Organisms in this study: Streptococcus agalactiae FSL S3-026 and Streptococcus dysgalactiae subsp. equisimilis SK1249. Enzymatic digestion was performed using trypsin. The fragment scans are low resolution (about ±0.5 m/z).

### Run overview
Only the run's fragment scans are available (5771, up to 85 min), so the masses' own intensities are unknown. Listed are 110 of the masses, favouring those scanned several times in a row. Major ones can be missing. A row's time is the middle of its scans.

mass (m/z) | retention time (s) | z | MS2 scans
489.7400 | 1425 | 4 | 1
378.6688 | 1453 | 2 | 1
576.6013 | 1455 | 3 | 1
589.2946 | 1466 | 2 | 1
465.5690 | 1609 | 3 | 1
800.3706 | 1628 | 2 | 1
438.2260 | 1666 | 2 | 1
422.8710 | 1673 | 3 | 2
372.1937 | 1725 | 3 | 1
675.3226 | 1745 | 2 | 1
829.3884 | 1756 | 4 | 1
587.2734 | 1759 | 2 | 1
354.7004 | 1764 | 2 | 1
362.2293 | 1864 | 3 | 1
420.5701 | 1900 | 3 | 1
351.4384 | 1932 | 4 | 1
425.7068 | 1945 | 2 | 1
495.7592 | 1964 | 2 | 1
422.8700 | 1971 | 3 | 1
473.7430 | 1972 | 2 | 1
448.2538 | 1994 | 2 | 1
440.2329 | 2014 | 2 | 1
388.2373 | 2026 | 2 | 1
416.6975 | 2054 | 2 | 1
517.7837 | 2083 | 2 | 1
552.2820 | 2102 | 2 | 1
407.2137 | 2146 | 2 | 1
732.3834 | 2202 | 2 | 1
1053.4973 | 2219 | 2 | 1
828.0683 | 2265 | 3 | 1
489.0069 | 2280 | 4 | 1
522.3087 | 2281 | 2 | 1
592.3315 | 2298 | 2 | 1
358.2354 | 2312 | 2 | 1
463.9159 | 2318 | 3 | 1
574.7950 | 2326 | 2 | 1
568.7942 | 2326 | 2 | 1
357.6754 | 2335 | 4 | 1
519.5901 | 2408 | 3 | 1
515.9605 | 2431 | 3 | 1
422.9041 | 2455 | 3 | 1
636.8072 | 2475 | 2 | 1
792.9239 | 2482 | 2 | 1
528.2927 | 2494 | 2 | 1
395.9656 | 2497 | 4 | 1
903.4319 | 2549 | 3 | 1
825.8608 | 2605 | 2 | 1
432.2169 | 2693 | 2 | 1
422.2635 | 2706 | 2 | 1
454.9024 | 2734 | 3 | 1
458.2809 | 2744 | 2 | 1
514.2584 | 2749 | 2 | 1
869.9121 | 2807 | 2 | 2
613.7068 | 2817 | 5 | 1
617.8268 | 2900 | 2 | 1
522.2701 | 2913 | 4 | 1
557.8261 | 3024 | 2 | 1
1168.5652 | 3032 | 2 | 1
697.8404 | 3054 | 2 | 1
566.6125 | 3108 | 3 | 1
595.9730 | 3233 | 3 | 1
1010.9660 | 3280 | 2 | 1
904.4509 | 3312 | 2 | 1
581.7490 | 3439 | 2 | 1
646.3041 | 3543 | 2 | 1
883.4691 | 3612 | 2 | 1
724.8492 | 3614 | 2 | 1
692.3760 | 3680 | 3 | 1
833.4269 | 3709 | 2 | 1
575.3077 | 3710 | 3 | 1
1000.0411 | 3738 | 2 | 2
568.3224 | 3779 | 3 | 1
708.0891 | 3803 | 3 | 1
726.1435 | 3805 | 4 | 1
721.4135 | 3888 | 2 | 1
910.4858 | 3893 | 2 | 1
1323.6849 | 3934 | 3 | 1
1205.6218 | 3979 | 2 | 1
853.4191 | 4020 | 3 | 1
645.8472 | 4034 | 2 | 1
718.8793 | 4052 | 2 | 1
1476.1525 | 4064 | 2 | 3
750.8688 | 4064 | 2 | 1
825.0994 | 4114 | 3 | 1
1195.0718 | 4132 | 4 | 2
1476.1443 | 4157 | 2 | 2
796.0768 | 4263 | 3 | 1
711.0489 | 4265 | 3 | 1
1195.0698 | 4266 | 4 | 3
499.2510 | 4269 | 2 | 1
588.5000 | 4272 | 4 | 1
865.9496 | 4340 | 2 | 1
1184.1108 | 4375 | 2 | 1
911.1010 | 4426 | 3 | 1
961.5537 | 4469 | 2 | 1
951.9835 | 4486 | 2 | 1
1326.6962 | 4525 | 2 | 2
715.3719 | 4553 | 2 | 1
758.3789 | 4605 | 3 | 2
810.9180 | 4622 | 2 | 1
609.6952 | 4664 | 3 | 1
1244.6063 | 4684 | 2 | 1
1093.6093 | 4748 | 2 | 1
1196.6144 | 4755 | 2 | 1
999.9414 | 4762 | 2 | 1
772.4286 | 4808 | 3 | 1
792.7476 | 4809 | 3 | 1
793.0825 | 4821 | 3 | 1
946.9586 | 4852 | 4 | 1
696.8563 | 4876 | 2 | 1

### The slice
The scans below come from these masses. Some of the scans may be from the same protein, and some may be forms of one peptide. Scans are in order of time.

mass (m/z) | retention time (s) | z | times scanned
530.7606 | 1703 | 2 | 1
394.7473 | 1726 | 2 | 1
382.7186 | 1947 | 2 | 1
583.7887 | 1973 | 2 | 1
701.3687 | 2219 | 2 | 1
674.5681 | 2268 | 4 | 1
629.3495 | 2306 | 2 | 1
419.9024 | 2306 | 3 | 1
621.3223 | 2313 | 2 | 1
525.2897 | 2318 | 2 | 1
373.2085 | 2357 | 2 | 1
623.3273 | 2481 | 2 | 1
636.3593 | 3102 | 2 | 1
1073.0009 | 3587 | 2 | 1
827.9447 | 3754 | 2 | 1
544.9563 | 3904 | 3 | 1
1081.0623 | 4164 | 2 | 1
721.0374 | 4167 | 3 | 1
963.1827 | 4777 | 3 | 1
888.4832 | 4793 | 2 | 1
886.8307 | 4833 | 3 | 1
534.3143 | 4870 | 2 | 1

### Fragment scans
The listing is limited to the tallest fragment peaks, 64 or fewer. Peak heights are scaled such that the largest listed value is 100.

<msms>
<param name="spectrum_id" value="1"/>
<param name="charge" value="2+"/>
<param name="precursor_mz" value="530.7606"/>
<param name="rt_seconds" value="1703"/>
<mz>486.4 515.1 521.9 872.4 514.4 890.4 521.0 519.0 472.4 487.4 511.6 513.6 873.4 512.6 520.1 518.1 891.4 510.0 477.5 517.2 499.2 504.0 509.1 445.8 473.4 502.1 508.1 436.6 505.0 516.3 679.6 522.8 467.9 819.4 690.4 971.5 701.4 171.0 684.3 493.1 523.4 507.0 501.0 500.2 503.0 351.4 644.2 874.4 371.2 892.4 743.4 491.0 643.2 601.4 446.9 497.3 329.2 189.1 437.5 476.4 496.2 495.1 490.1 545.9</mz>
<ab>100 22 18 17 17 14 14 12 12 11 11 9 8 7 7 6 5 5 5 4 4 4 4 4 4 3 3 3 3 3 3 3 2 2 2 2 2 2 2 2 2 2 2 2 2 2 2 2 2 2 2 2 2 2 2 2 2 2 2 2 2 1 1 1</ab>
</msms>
Fragment annotation: 690.4 y6, 819.4 y7 +E, 890.4 y8 +A, 445.8 y8^2, 499.2 b5, 872.4 b8 +DEE, 486.4 b9^2 or y9-H2O^2, 521.9 parent-H2O^2, 891.4 y8 M+1
Proposed peptide: AVAEKDEEVA, probability 0.99
From: Large ribosomal subunit protein uL10 (rplJ, Q8E4M6)

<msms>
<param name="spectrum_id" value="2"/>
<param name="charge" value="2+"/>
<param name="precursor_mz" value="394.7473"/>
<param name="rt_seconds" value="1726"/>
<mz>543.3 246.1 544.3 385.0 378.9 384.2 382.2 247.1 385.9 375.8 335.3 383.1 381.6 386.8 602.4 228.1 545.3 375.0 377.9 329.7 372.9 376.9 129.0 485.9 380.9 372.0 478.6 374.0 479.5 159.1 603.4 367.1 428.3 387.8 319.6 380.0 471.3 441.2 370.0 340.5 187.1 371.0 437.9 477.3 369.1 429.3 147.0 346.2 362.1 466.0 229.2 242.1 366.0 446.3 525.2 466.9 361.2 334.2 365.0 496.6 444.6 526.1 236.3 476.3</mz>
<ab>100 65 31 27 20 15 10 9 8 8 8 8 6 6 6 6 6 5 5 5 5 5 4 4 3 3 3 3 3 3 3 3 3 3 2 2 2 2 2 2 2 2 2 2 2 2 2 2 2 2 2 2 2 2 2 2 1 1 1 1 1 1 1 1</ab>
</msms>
Fragment annotation: none made
Proposed peptide: unassigned

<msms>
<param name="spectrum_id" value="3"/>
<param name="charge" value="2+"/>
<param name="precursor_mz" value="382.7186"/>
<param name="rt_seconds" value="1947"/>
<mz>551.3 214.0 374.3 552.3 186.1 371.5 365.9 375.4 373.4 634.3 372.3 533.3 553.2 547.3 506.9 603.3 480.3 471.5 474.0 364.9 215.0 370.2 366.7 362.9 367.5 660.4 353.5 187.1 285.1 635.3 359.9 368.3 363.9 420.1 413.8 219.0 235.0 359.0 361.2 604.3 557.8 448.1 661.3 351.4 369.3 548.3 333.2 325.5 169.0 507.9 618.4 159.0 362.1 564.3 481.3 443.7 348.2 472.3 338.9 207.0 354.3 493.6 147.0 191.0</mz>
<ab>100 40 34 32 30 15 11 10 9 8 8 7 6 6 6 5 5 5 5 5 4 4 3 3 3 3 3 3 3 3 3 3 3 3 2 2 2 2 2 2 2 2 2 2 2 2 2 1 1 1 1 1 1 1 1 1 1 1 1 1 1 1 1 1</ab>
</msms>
Fragment annotation: 480.3 y4, 551.3 y5 +A, 214.0 b2 +NV, 285.1 b3 +A, 186.1 a2, 373.4 parent-H2O^2, 481.3 y4 M+1, 552.3 y5 M+1
Proposed peptide: NVAYAVK, probability 0.90
From: Large ribosomal subunit protein uL10 (rplJ, Q8E4M6)

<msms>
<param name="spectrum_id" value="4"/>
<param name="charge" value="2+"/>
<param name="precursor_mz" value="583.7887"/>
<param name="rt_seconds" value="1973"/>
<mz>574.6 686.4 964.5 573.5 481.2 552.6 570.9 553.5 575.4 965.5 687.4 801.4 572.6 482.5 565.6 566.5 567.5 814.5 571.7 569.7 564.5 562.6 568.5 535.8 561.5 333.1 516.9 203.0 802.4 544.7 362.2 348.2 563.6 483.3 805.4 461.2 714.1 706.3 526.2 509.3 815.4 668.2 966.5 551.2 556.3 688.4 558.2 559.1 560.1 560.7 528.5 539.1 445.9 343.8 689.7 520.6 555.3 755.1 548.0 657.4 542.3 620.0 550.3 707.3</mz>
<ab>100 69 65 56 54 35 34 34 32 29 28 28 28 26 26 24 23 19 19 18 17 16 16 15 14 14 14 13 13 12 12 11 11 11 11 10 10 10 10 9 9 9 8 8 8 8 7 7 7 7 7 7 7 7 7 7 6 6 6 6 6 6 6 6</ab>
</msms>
Fragment annotation: 362.2 y3 +NTK, 461.2 y4 +V, 686.4 y7 +PGA, 343.8 y7^2, 801.4 y8 +D, 964.5 y9 +Y, 203.0 b2 +TT, 481.2 b4 +YD, 706.3 b7 +PGA, 805.4 b8 +V, 348.2 b3-H2O, 550.3 a5, 574.6 parent-H2O^2, 687.4 y7 M+1, 707.3 b7 M+1, 802.4 y8 M+1, 965.5 y9 M+1
Proposed peptide: TTYDPGAVNTK, probability 0.99
From: Putative phage-associated cell wall hydrolase (lytE, A0A7Z7VZP2)

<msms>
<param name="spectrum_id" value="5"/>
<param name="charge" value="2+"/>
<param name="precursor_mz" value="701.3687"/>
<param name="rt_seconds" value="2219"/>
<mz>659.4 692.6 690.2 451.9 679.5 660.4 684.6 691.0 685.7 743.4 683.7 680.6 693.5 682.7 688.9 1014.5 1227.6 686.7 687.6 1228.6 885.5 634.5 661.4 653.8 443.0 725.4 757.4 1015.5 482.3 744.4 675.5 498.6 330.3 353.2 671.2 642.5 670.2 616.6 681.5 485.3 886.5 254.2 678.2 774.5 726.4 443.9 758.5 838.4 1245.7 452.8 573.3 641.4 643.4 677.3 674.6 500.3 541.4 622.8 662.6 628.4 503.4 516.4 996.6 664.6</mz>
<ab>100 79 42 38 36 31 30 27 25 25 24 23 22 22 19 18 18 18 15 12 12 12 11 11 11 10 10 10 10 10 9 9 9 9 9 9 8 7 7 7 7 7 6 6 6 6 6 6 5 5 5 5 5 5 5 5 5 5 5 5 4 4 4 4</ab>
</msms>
Fragment annotation: 659.4 y5, 774.5 y6 +D, 451.9 y7^2 +Q, 516.4 y8^2 +E, 616.6 y10^2 +TV, 500.3 b5, 628.4 b6 +Q, 743.4 b7 +D, 1227.6 b11, 541.4 y4-NH3, 641.4 y5-H2O, 642.5 y5-NH3, 757.4 y6-NH3, 885.5 y7-NH3, 443.0 y7-H2O^2, 1014.5 y8-NH3, 254.2 b3-H2O, 353.2 b4-H2O, 482.3 b5-H2O, 725.4 b7-H2O, 692.6 parent-H2O^2, 660.4 y5 M+1, 744.4 b7 M+1, 758.5 y6-NH3 M+1, 886.5 y7-NH3 M+1, 1015.5 y8-NH3 M+1, 1228.6 b11 M+1
Proposed peptide: GLTVEQDTNLRR, probability 0.90
From: Large ribosomal subunit protein uL10 (rplJ, Q8E4M6)

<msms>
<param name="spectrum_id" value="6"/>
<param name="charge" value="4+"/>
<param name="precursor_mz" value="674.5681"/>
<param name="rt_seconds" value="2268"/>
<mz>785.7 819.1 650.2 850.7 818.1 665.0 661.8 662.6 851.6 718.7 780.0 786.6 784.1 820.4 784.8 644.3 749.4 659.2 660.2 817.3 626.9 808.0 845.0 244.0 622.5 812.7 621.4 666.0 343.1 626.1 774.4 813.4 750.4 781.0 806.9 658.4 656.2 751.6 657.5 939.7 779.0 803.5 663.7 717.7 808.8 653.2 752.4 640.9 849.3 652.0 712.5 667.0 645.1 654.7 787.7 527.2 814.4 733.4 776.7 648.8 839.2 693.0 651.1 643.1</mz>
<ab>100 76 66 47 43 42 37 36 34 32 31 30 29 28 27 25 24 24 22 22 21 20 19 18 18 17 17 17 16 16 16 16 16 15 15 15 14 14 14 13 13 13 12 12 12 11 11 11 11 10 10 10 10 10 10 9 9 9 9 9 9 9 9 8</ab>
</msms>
Fragment annotation: none made
Proposed peptide: unassigned

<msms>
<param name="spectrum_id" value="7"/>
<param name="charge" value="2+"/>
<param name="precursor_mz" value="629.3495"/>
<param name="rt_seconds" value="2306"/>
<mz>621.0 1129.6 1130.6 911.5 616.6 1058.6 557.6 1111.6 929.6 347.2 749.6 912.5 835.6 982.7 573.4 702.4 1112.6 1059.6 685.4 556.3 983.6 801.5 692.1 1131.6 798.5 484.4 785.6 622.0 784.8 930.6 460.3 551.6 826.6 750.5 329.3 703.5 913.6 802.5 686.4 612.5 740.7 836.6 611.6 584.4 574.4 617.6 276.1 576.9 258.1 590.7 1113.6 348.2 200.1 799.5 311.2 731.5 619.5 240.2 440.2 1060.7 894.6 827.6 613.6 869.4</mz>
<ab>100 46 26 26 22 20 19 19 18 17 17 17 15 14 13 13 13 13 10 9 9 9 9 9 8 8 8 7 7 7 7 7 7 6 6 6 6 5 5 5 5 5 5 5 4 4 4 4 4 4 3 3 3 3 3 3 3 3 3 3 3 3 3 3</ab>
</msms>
Fragment annotation: 276.1 y2 +EK, 347.2 y3 +A, 460.3 y4 +I, 573.4 y5 +L, 702.4 y6 +E, 801.5 y7 +V, 929.6 y8 +Q, 1058.6 y9 +E, 1129.6 y10 +A, 200.1 b2 +KA, 685.4 b6, 798.5 b7 +L, 911.5 b8 +I, 982.7 b9 +A, 1111.6 b10 +E, 258.1 y2-H2O, 311.2 b3-H2O, 440.2 b4-NH3, 894.6 b8-NH3, 574.4 y5 M+1, 686.4 b6 M+1, 703.5 y6 M+1, 799.5 b7 M+1, 802.5 y7 M+1, 930.6 y8 M+1, 983.6 b9 M+1, 1059.6 y9 M+1, 1130.6 y10 M+1
Proposed peptide: KAEQVELIAEK, probability 0.90
From: Large ribosomal subunit protein uL10 (rplJ, Q8E4M6)

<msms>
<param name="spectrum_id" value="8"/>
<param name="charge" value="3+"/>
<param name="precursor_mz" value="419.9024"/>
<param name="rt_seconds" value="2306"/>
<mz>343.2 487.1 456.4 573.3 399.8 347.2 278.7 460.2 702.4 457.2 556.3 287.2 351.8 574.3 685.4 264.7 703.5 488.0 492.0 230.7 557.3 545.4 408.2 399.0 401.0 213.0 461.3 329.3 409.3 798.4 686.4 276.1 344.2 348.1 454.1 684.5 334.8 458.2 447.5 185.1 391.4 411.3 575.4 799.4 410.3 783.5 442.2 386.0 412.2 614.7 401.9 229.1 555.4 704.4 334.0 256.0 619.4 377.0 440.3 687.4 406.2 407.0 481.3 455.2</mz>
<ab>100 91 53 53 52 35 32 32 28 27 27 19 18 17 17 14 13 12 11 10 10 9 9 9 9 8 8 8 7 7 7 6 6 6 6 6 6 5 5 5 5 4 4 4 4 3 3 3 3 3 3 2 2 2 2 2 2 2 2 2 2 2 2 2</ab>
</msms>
Same neutral mass as scan 7, in a different charge state and at about the same time. Recurring here: that scan's b6, b7, y2, y3, y4, y5 and y6.
Fragment annotation: 276.1 y2 +EK, 347.2 y3 +A, 460.2 y4 +I, 230.7 y4^2, 573.3 y5 +L, 287.2 y5^2, 702.4 y6 +E, 351.8 y6^2, 229.1 b4^2, 278.7 b5^2 +V, 685.4 b6 +E, 343.2 b6^2, 798.4 b7 +L, 399.8 b7^2, 456.4 b8^2 +I, 492.0 b9^2 +A, 555.4 y5-H2O, 783.5 y7-H2O, 556.3 b5 or b10^2, 461.3 y4 M+1, 574.3 y5 M+1, 686.4 b6 M+1, 703.5 y6 M+1, 799.4 b7 M+1
Proposed peptide: KAEQVELIAEK, probability 0.90
From: Large ribosomal subunit protein uL10 (rplJ, Q8E4M6)

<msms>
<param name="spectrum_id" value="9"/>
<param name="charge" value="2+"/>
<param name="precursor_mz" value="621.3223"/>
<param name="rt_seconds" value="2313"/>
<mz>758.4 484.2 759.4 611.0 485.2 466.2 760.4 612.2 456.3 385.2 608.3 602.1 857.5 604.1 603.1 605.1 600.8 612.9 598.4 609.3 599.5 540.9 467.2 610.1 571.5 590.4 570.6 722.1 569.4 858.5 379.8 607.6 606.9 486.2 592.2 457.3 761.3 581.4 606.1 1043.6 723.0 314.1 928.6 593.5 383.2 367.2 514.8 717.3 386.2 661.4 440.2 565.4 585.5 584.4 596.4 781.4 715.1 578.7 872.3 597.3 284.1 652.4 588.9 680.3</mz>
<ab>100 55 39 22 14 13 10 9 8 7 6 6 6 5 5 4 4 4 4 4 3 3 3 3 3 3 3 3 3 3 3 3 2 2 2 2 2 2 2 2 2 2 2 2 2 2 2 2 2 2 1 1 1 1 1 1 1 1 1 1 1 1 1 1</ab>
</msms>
Fragment annotation: 590.4 y6, 758.4 y8 +PA, 379.8 y8^2, 857.5 y9 +V, 385.2 b4, 484.2 b5 +V, 466.2 b5-H2O, 456.3 a5, 386.2 b4 M+1, 467.2 b5-H2O M+1, 485.2 b5 M+1, 759.4 y8 M+1, 858.5 y9 M+1
Proposed peptide: TPDAVPAGTGSIR, probability 0.90
From: BPS protein (sar5, Q9XAS7)

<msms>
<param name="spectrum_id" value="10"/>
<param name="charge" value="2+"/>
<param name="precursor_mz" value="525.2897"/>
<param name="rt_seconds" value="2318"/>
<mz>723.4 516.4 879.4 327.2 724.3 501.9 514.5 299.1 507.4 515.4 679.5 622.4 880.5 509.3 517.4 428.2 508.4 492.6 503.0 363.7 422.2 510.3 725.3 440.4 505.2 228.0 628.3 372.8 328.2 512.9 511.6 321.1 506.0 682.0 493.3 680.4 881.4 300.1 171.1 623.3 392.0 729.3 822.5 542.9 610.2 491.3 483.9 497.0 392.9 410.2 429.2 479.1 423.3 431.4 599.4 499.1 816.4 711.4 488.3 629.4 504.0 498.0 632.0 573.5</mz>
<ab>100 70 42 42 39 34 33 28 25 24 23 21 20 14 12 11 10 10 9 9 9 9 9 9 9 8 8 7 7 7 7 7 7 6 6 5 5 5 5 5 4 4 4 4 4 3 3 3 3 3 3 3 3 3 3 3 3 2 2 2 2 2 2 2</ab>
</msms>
Fragment annotation: none made
Proposed peptide: unassigned

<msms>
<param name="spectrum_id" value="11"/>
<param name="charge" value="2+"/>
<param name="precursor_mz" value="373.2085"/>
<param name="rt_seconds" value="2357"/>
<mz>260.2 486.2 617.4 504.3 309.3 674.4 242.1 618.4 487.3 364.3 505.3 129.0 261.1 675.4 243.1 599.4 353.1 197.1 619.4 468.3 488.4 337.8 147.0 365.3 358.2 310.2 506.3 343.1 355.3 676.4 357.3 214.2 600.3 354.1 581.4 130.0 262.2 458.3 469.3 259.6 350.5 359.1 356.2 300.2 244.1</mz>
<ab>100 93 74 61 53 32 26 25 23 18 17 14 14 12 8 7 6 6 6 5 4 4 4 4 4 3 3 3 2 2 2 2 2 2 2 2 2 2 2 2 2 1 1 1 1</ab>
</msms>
Fragment annotation: 147.0 y1 +K, 260.2 y2 +L, 504.3 y4 +ED, 617.4 y5 +L, 309.3 y5^2, 674.4 y6 +G, 337.8 y6^2, 129.0 b2 +AG, 242.1 b3 +L, 486.2 b5 +ED, 357.3 y3-H2O, 358.2 y3-NH3, 353.1 b4-H2O, 468.3 b5-H2O, 214.2 a3, 364.3 parent-H2O^2, 354.1 b4-H2O M+1, 469.3 b5-H2O M+1, 505.3 y4 M+1, 618.4 y5 M+1, 675.4 y6 M+1
Proposed peptide: AGLEDLK, probability 0.70

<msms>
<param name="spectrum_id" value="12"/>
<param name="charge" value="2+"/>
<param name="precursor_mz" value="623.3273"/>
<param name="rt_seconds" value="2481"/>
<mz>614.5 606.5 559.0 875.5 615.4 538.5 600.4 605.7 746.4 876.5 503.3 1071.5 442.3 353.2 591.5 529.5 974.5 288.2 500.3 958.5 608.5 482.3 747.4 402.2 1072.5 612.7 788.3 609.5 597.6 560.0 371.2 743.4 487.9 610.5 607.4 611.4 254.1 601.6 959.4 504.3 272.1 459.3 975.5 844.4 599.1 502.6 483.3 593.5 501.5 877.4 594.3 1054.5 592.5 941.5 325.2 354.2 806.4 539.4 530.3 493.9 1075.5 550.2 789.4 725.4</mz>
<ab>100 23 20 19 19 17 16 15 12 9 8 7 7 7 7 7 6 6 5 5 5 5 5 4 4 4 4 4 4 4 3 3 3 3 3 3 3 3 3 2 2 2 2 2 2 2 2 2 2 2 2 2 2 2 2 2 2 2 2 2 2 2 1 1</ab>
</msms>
Against scan 5, this peptide measures about 156.08 Da lighter. The peaks in common include scan 5's b5 and b7. Moved by the same mass, divided by the ion's charge: that scan's b11 to 1071.5 (b10 here), y5 to 503.3 (y4 here), y10^2 to 538.5 (y9^2 here).
Fragment annotation: 288.2 y2 +LR, 402.2 y3 +N, 503.3 y4 +T, 746.4 y6 +QD, 875.5 y7 +E, 974.5 y8 +V, 487.9 y8^2, 538.5 y9^2 +T, 272.1 b3 +GLT, 371.2 b4 +V, 500.3 b5 +E, 743.4 b7 +QD, 844.4 b8 +T, 958.5 b9 +N, 1071.5 b10 +L, 254.1 b3-H2O, 353.2 b4-H2O, 482.3 b5-H2O, 941.5 b9-NH3, 600.4 y5-H2O or a6, 614.5 parent-H2O^2, 354.2 b4-H2O M+1, 483.3 b5-H2O M+1, 504.3 y4 M+1, 747.4 y6 M+1, 876.5 y7 M+1, 959.4 b9 M+1, 975.5 y8 M+1, 1072.5 b10 M+1
Proposed peptide: GLTVEQDTNLR, probability 0.99
From: Large ribosomal subunit protein uL10 (rplJ, Q8E4M6)

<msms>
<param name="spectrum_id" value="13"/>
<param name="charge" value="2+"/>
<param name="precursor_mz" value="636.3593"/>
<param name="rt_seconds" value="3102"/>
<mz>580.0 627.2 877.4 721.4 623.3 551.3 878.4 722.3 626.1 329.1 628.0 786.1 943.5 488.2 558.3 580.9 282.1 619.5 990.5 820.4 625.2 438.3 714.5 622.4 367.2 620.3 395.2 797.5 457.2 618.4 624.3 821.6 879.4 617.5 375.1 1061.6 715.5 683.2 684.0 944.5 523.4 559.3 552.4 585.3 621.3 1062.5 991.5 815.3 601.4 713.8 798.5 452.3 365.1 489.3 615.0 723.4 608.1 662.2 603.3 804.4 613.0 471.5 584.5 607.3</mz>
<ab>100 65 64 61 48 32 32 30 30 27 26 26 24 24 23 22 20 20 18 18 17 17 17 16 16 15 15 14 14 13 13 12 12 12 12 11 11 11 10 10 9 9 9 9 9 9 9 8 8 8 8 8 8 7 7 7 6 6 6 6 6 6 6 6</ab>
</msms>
Fragment annotation: 329.1 y3 +PGR, 457.2 y4 +Q, 558.3 y5 +T, 721.4 y6 +Y, 820.4 y7 +V, 877.4 y8 +G, 990.5 y9 +L, 1061.6 y10 +A, 580.0 y11^2 +P, 282.1 b3 +IPA, 395.2 b4 +L, 452.3 b5 +G, 551.3 b6 +V, 714.5 b7 +Y, 815.3 b8 +T, 943.5 b9 +Q, 797.5 b8-H2O, 367.2 a4, 627.2 parent-H2O^2, 552.4 b6 M+1, 559.3 y5 M+1, 722.3 y6 M+1, 798.5 b8-H2O M+1, 878.4 y8 M+1, 944.5 b9 M+1, 991.5 y9 M+1, 1062.5 y10 M+1
Proposed peptide: IPALGVYTQPGR, probability 0.99
From: BPS protein (sar5, Q9XAS7)

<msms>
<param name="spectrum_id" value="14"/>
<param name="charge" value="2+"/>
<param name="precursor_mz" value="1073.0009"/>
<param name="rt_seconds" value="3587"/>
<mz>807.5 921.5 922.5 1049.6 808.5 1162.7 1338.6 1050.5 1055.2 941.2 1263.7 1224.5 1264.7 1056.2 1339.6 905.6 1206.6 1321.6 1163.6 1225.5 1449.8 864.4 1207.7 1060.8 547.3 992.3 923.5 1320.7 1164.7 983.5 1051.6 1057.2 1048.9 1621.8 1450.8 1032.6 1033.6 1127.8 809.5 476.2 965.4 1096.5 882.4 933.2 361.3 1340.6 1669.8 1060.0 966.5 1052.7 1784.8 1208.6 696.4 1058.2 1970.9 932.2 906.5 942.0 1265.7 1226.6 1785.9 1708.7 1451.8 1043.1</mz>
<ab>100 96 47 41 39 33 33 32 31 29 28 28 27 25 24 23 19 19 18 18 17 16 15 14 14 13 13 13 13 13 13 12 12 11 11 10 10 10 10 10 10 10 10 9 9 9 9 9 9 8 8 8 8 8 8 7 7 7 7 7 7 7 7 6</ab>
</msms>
Fragment annotation: 361.3 y3 +SVR, 476.2 y4 +D, 547.3 y5 +A, 807.5 y7 +PY, 921.5 y8 +N, 1049.6 y9 +Q, 1162.7 y10 +L, 1263.7 y11 +T, 1449.8 y12 +W, 1621.8 y14 +GD, 1708.7 y15 +S, 905.6 y16^2 +T, 941.2 y17^2 +A, 696.4 b7, 882.4 b8 +W, 983.5 b9 +T, 1096.5 b10 +L, 1224.5 b11 +Q, 1338.6 b12 +N, 1669.8 b15 +PYA, 1784.8 b16 +D, 1970.9 b18 +SV, 1032.6 y9-NH3, 932.2 y17-H2O^2, 864.4 b8-H2O, 965.4 b9-H2O, 1206.6 b11-H2O, 1320.7 b12-H2O, 1321.6 b12-NH3, 808.5 y7 M+1, 922.5 y8 M+1, 1050.5 y9 M+1, 1163.6 y10 M+1, 1207.7 b11-H2O M+1, 1225.5 b11 M+1, 1264.7 y11 M+1, 1339.6 b12 M+1, 1450.8 y12 M+1, 1785.9 b16 M+1
Proposed peptide: TYATSGDWTLQNPYADSVR, probability 0.99
From: BPS protein (sar5, Q9XAS7)

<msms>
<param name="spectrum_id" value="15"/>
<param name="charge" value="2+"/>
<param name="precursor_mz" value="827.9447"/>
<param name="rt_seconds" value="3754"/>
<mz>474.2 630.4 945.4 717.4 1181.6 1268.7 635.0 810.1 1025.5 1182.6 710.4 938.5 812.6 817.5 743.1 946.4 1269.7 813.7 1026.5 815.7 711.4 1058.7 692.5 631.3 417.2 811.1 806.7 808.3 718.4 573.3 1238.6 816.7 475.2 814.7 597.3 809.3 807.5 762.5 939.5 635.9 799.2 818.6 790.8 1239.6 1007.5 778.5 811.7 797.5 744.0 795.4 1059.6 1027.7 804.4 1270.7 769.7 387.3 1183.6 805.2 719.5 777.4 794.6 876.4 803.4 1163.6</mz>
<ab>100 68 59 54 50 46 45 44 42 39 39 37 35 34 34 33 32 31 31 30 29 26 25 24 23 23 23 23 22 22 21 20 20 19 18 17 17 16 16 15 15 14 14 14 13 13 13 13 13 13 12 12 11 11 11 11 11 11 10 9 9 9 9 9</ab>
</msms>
Fragment annotation: 417.2 y4, 474.2 y5 +G, 573.3 y6 +V, 630.4 y7 +G, 717.4 y8 +S, 945.4 y10 +DL, 1058.7 y11 +I, 1268.7 y13 +PI, 635.0 y13^2, 743.1 y15^2 +TD, 387.3 b4, 597.3 b6 +PI, 710.4 b7 +I, 938.5 b9 +DL, 1025.5 b10 +S, 1181.6 b12 +GV, 1238.6 b13 +G, 1007.5 b10-H2O, 1163.6 b12-H2O, 797.5 a8, 692.5 y14^2 or b7-H2O, 475.2 y5 M+1, 631.3 y7 M+1, 718.4 y8 M+1, 939.5 b9 M+1, 946.4 y10 M+1, 1026.5 b10 M+1, 1059.6 y11 M+1, 1182.6 b12 M+1, 1239.6 b13 M+1, 1269.7 y13 M+1
Proposed peptide: AVTDPIIDLSGVGGNAR, probability 0.99
From: BPS protein (sar5, Q9XAS7)

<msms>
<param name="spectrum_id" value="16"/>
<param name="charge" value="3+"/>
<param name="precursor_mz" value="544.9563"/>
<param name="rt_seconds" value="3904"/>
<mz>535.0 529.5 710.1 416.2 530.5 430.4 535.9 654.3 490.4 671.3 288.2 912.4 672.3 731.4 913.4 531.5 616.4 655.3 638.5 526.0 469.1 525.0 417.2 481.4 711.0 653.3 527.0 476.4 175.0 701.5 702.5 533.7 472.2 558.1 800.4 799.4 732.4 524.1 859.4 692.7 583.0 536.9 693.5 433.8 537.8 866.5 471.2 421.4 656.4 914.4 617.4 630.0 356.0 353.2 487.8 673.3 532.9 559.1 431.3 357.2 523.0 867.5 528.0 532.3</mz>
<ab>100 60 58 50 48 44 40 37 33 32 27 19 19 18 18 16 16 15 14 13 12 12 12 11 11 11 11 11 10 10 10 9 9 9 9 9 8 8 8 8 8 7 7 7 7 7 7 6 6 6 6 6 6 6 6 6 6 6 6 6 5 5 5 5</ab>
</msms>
Fragment annotation: 175.0 y1 +R, 469.1 y3 +FF, 654.3 y5 +NA, 710.1 y12^2, 866.5 b8, 433.8 b8^2, 490.4 b9^2 +I, 583.0 b11^2 +NA, 481.4 b9-H2O^2, 655.3 y5 M+1
Proposed peptide: TIGTHENIINAFFR, probability 0.90
From: TetR family transcriptional regulator (WA04_03095, A0A837L095)

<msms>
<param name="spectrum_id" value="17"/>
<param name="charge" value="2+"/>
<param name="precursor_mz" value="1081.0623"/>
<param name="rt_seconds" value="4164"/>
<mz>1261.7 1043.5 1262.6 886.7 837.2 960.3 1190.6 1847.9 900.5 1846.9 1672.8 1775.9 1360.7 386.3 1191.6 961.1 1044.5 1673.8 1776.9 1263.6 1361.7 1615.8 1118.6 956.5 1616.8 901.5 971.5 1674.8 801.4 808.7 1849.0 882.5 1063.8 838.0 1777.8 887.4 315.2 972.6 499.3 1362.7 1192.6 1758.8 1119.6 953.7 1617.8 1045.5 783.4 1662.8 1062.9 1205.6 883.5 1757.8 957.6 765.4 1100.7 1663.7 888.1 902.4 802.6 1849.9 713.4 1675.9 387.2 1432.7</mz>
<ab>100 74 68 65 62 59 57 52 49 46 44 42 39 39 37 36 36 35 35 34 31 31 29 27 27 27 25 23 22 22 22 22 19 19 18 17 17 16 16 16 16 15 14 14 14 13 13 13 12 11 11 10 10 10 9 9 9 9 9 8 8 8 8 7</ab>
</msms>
Fragment annotation: 315.2 y3 +PAK, 386.3 y4 +A, 499.3 y5 +I, 713.4 y7 +DV, 956.5 y9 +NE, 1043.5 y10 +S, 1190.6 y11 +F, 1261.7 y12 +A, 1360.7 y13 +V, 1615.8 y16 +PSA, 808.7 y16^2, 1672.8 y17 +G, 837.2 y17^2, 886.7 y18^2 +V, 960.3 y19^2 +F, 801.4 b8, 900.5 b9 +V, 971.5 b10 +A, 1118.6 b11 +F, 1205.6 b12 +S, 1662.8 b16, 1775.9 b17 +I, 1846.9 b18 +A, 783.4 b8-H2O, 882.5 b9-H2O, 1100.7 b11-H2O, 1757.8 b17-H2O, 1758.8 b17-NH3, 387.2 y4 M+1, 802.6 b8 M+1, 883.5 b9-H2O M+1, 901.5 b9 M+1, 957.6 y9 M+1, 972.6 b10 M+1, 1044.5 y10 M+1, 1119.6 b11 M+1, 1191.6 y11 M+1, 1262.6 y12 M+1, 1361.7 y13 M+1, 1616.8 y16 M+1, 1663.7 b16 M+1, 1673.8 y17 M+1, 1776.9 b17 M+1, 1847.9 b18 M+1
Proposed peptide: ELFVGPSAVAFSNEDVIAPAK, probability 0.99
From: Large ribosomal subunit protein uL10 (rplJ, Q8E4M6)

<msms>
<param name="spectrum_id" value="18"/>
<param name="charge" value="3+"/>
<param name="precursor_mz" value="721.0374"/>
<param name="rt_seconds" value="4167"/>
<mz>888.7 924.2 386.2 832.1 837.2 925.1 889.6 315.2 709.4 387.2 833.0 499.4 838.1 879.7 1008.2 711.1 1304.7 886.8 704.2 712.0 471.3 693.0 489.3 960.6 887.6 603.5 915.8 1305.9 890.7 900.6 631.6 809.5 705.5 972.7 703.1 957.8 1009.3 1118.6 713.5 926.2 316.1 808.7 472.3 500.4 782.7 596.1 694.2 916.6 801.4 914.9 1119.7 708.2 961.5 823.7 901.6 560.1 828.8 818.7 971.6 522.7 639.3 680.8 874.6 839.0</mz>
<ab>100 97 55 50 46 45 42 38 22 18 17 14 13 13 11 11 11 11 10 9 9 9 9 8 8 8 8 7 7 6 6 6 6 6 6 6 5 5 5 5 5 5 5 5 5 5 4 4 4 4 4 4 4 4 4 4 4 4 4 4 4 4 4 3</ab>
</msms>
The same neutral mass as scan 17, in a different charge state and at about the same time. Shared peaks include scan 17's b11, y3, y4, y5, y7, y16^2, y17^2 and y18^2.
Fragment annotation: 315.2 y3 +PAK, 386.2 y4 +A, 499.4 y5 +I, 713.5 y7 +DV, 808.7 y16^2, 837.2 y17^2 +G, 886.8 y18^2 +V, 489.3 b4, 801.4 b8, 900.6 b9 +V, 971.6 b10 +A, 1118.6 b11 +F, 603.5 b12^2 +S, 832.1 b16^2, 888.7 b17^2 +I, 924.2 b18^2 +A, 972.7 b19^2 +P, 1008.2 b20^2 +A, 471.3 b4-H2O, 879.7 b17-H2O^2, 387.2 y4 M+1, 500.4 y5 M+1, 901.6 b9 M+1, 1119.7 b11 M+1
Proposed peptide: ELFVGPSAVAFSNEDVIAPAK, probability 0.90
From: Large ribosomal subunit protein uL10 (rplJ, Q8E4M6)

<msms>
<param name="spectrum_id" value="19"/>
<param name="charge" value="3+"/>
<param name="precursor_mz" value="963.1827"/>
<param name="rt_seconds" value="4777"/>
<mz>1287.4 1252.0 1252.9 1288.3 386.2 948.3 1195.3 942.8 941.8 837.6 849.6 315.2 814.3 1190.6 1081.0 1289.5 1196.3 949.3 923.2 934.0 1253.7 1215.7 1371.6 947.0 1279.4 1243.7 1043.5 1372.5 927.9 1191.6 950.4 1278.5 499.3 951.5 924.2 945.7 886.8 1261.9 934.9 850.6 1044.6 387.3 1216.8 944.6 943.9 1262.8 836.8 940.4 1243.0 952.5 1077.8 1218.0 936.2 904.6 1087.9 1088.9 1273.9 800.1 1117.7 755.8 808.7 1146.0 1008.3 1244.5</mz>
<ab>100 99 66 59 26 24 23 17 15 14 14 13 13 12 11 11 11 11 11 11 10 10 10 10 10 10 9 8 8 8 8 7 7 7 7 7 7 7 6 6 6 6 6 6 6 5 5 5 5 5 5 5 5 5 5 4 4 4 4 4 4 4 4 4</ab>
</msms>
Compared with scan 17, this peptide measures about 726.42 Da heavier. Recurring here: scan 17's y3, y4, y5, y10, y11, y16^2 and y18^2.
Fragment annotation: 315.2 y3 +PAK, 386.2 y4 +A, 499.3 y5 +I, 1043.5 y10, 1190.6 y11 +F, 808.7 y16^2, 886.8 y18^2 +VG, 1081.0 y21^2 +ELF, 1215.7 b11, 814.3 b16^2, 849.6 b17^2 +A, 923.2 b18^2 +F, 1195.3 b23^2, 1252.0 b24^2 +I, 1287.4 b25^2 +A, 1243.7 y12-H2O, 1371.6 b27^2 or y26-H2O^2, 387.3 y4 M+1, 1044.6 y10 M+1, 1191.6 y11 M+1, 1216.8 b11 M+1, 1244.5 y12-H2O M+1
Proposed peptide: AGLEDLKELFVGPSAVAFSNEDVIAPAK, probability 0.90
From: Large ribosomal subunit protein uL10 (rplJ, Q8E4M6)

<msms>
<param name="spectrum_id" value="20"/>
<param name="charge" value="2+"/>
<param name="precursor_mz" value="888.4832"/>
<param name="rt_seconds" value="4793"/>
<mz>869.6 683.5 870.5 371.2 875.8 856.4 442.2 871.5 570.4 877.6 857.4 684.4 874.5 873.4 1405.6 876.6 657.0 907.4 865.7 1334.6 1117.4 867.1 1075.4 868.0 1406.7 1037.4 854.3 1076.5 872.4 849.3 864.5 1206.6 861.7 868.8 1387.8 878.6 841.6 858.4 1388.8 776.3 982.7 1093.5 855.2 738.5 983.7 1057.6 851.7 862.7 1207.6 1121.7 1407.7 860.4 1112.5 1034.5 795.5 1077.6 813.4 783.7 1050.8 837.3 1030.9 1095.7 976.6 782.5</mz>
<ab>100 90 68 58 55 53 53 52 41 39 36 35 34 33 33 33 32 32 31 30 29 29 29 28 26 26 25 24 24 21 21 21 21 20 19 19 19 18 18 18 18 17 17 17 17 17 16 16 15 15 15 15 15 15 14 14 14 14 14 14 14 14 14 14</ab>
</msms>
Fragment annotation: 371.2 y3 +PVR, 442.2 y4 +A, 570.4 y5 +Q, 683.5 y6 +L, 782.5 y7 +V, 869.6 y8 +S, 982.7 y9 +L, 1095.7 y10 +L, 795.5 y14^2, 907.4 b8, 1093.5 b10 +SV, 1206.6 b11 +L, 1334.6 b12 +Q, 1405.6 b13 +A, 776.3 b7-H2O, 1075.4 b10-H2O, 1387.8 b13-H2O, 684.4 y6 M+1, 870.5 y8 M+1, 1076.5 b10-H2O M+1, 1207.6 b11 M+1, 1388.8 b13-H2O M+1, 1406.7 b13 M+1
Proposed peptide: EGM(+15.99)LSM(+15.99)LLSVLQAPVR, probability 0.90
From: Large ribosomal subunit protein uL10 (rplJ, Q8E4M6)

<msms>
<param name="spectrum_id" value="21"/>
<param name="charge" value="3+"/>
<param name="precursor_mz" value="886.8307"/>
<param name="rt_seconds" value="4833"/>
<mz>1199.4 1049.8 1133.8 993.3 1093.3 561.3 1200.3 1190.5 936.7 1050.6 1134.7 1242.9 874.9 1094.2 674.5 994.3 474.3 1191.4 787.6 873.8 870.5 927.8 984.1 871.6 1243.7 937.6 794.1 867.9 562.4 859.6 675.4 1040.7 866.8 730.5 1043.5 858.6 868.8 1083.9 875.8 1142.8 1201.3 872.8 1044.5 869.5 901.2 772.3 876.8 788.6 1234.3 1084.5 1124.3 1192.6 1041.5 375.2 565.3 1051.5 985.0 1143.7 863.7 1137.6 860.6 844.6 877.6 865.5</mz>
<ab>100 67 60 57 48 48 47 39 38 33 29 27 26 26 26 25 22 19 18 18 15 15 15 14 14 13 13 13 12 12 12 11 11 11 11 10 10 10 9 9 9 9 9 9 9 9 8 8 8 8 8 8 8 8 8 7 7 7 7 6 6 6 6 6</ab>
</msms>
Fragment annotation: 375.2 y3 +LSR, 474.3 y4 +V, 561.3 y5 +S, 674.5 y6 +L, 787.6 y7 +I, 858.6 y8 +A, 867.9 y24^3, 565.3 b11^2, 844.6 b16^2, 901.2 b17^2 +L, 936.7 b18^2 +A, 993.3 b19^2 +I, 1049.8 b20^2 +L, 1093.3 b21^2 +S, 1142.8 b22^2 +V, 1199.4 b23^2 +L, 1242.9 b24^2 +S, 863.7 y16-H2O^2, 984.1 b19-H2O^2, 1040.7 b20-H2O^2, 1133.8 b22-H2O^2, 562.4 y5 M+1, 675.4 y6 M+1, 788.6 y7 M+1
Proposed peptide: GTEVLIQSSLTADKEDLAILSVLSR, probability 0.90
From: Putative phage-associated cell wall hydrolase (lytE, A0A7Z7VZP2)

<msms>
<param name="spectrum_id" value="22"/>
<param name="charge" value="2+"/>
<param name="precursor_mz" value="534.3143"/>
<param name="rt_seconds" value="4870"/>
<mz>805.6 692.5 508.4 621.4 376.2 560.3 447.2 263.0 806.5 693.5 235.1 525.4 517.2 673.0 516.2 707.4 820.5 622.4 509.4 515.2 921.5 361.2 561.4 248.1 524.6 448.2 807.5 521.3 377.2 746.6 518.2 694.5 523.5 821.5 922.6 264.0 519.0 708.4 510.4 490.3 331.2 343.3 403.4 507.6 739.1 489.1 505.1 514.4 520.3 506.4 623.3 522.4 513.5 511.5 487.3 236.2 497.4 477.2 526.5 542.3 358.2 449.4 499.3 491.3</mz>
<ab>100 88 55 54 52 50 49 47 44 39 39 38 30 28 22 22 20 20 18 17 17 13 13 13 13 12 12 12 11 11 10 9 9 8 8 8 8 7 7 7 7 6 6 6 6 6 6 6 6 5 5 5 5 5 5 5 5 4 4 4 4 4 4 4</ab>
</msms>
Fragment annotation: 248.1 y2 +TK, 361.2 y3 +I, 508.4 y4 +F, 621.4 y5 +L, 692.5 y6 +A, 805.6 y7 +L, 403.4 y7^2, 263.0 b2 +DF, 376.2 b3 +L, 447.2 b4 +A, 560.3 b5 +L, 707.4 b6 +F, 820.5 b7 +I, 921.5 b8 +T, 343.3 y3-H2O, 490.3 y4-H2O, 358.2 b3-H2O, 542.3 b5-H2O, 235.1 a2, 525.4 parent-H2O^2, 377.2 b3 M+1, 448.2 b4 M+1, 509.4 y4 M+1, 561.4 b5 M+1, 622.4 y5 M+1, 693.5 y6 M+1, 708.4 b6 M+1, 806.5 y7 M+1, 821.5 b7 M+1, 922.6 b8 M+1
Proposed peptide: DFLALFITK, probability 0.99
From: TetR family transcriptional regulator (WA04_03095, A0A837L095)

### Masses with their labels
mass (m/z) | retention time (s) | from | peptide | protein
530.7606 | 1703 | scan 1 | AVAEKDEEVA | rplJ
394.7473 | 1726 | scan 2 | unknown | -
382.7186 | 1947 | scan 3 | NVAYAVK | rplJ
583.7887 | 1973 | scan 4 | TTYDPGAVNTK | lytE
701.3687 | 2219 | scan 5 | GLTVEQDTNLRR | rplJ
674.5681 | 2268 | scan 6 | unknown | -
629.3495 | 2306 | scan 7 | KAEQVELIAEK | rplJ
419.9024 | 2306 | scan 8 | KAEQVELIAEK | rplJ
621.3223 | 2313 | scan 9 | TPDAVPAGTGSIR | sar5
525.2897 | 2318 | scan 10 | unknown | -
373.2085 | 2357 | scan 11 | AGLEDLK (uncertain) | -
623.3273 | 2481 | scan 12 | GLTVEQDTNLR | rplJ
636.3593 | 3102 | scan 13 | IPALGVYTQPGR | sar5
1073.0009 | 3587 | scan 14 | TYATSGDWTLQNPYADSVR | sar5
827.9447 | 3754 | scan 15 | AVTDPIIDLSGVGGNAR | sar5
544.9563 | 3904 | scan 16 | TIGTHENIINAFFR | TetR family transcriptional regulator (A0A837L095)
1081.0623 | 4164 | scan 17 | ELFVGPSAVAFSNEDVIAPAK | rplJ
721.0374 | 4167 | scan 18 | ELFVGPSAVAFSNEDVIAPAK | rplJ
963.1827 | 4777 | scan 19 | AGLEDLKELFVGPSAVAFSNEDVIAPAK | rplJ
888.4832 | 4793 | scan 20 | EGM(+15.99)LSM(+15.99)LLSVLQAPVR | rplJ
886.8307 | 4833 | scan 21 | GTEVLIQSSLTADKEDLAILSVLSR | lytE
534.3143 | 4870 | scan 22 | DFLALFITK | TetR family transcriptional regulator (A0A837L095)

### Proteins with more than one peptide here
- Scans 1, 3, 5, 7, 8, 12, 17, 18, 19 and 20: 8 peptides of Large ribosomal subunit protein uL10 (rplJ, Q8E4M6). These scans cover residues 9-19, 33-44, 68-95 and 134-166 of its 166 residues.
- Scans 4 and 21: 2 peptides of Putative phage-associated cell wall hydrolase (lytE, A0A7Z7VZP2). These scans cover residues 15-25 and 87-111 of its 489 residues.
- Scans 9, 13, 14 and 15: 4 peptides of BPS protein (sar5, Q9XAS7). These scans cover residues 114-132, 204-215, 244-260 and 341-353 of its 979 residues.
- Scans 16 and 22: 2 peptides of TetR family transcriptional regulator (WA04_03095, A0A837L095). These scans cover residues 2-15 and 137-145 of its 184 residues.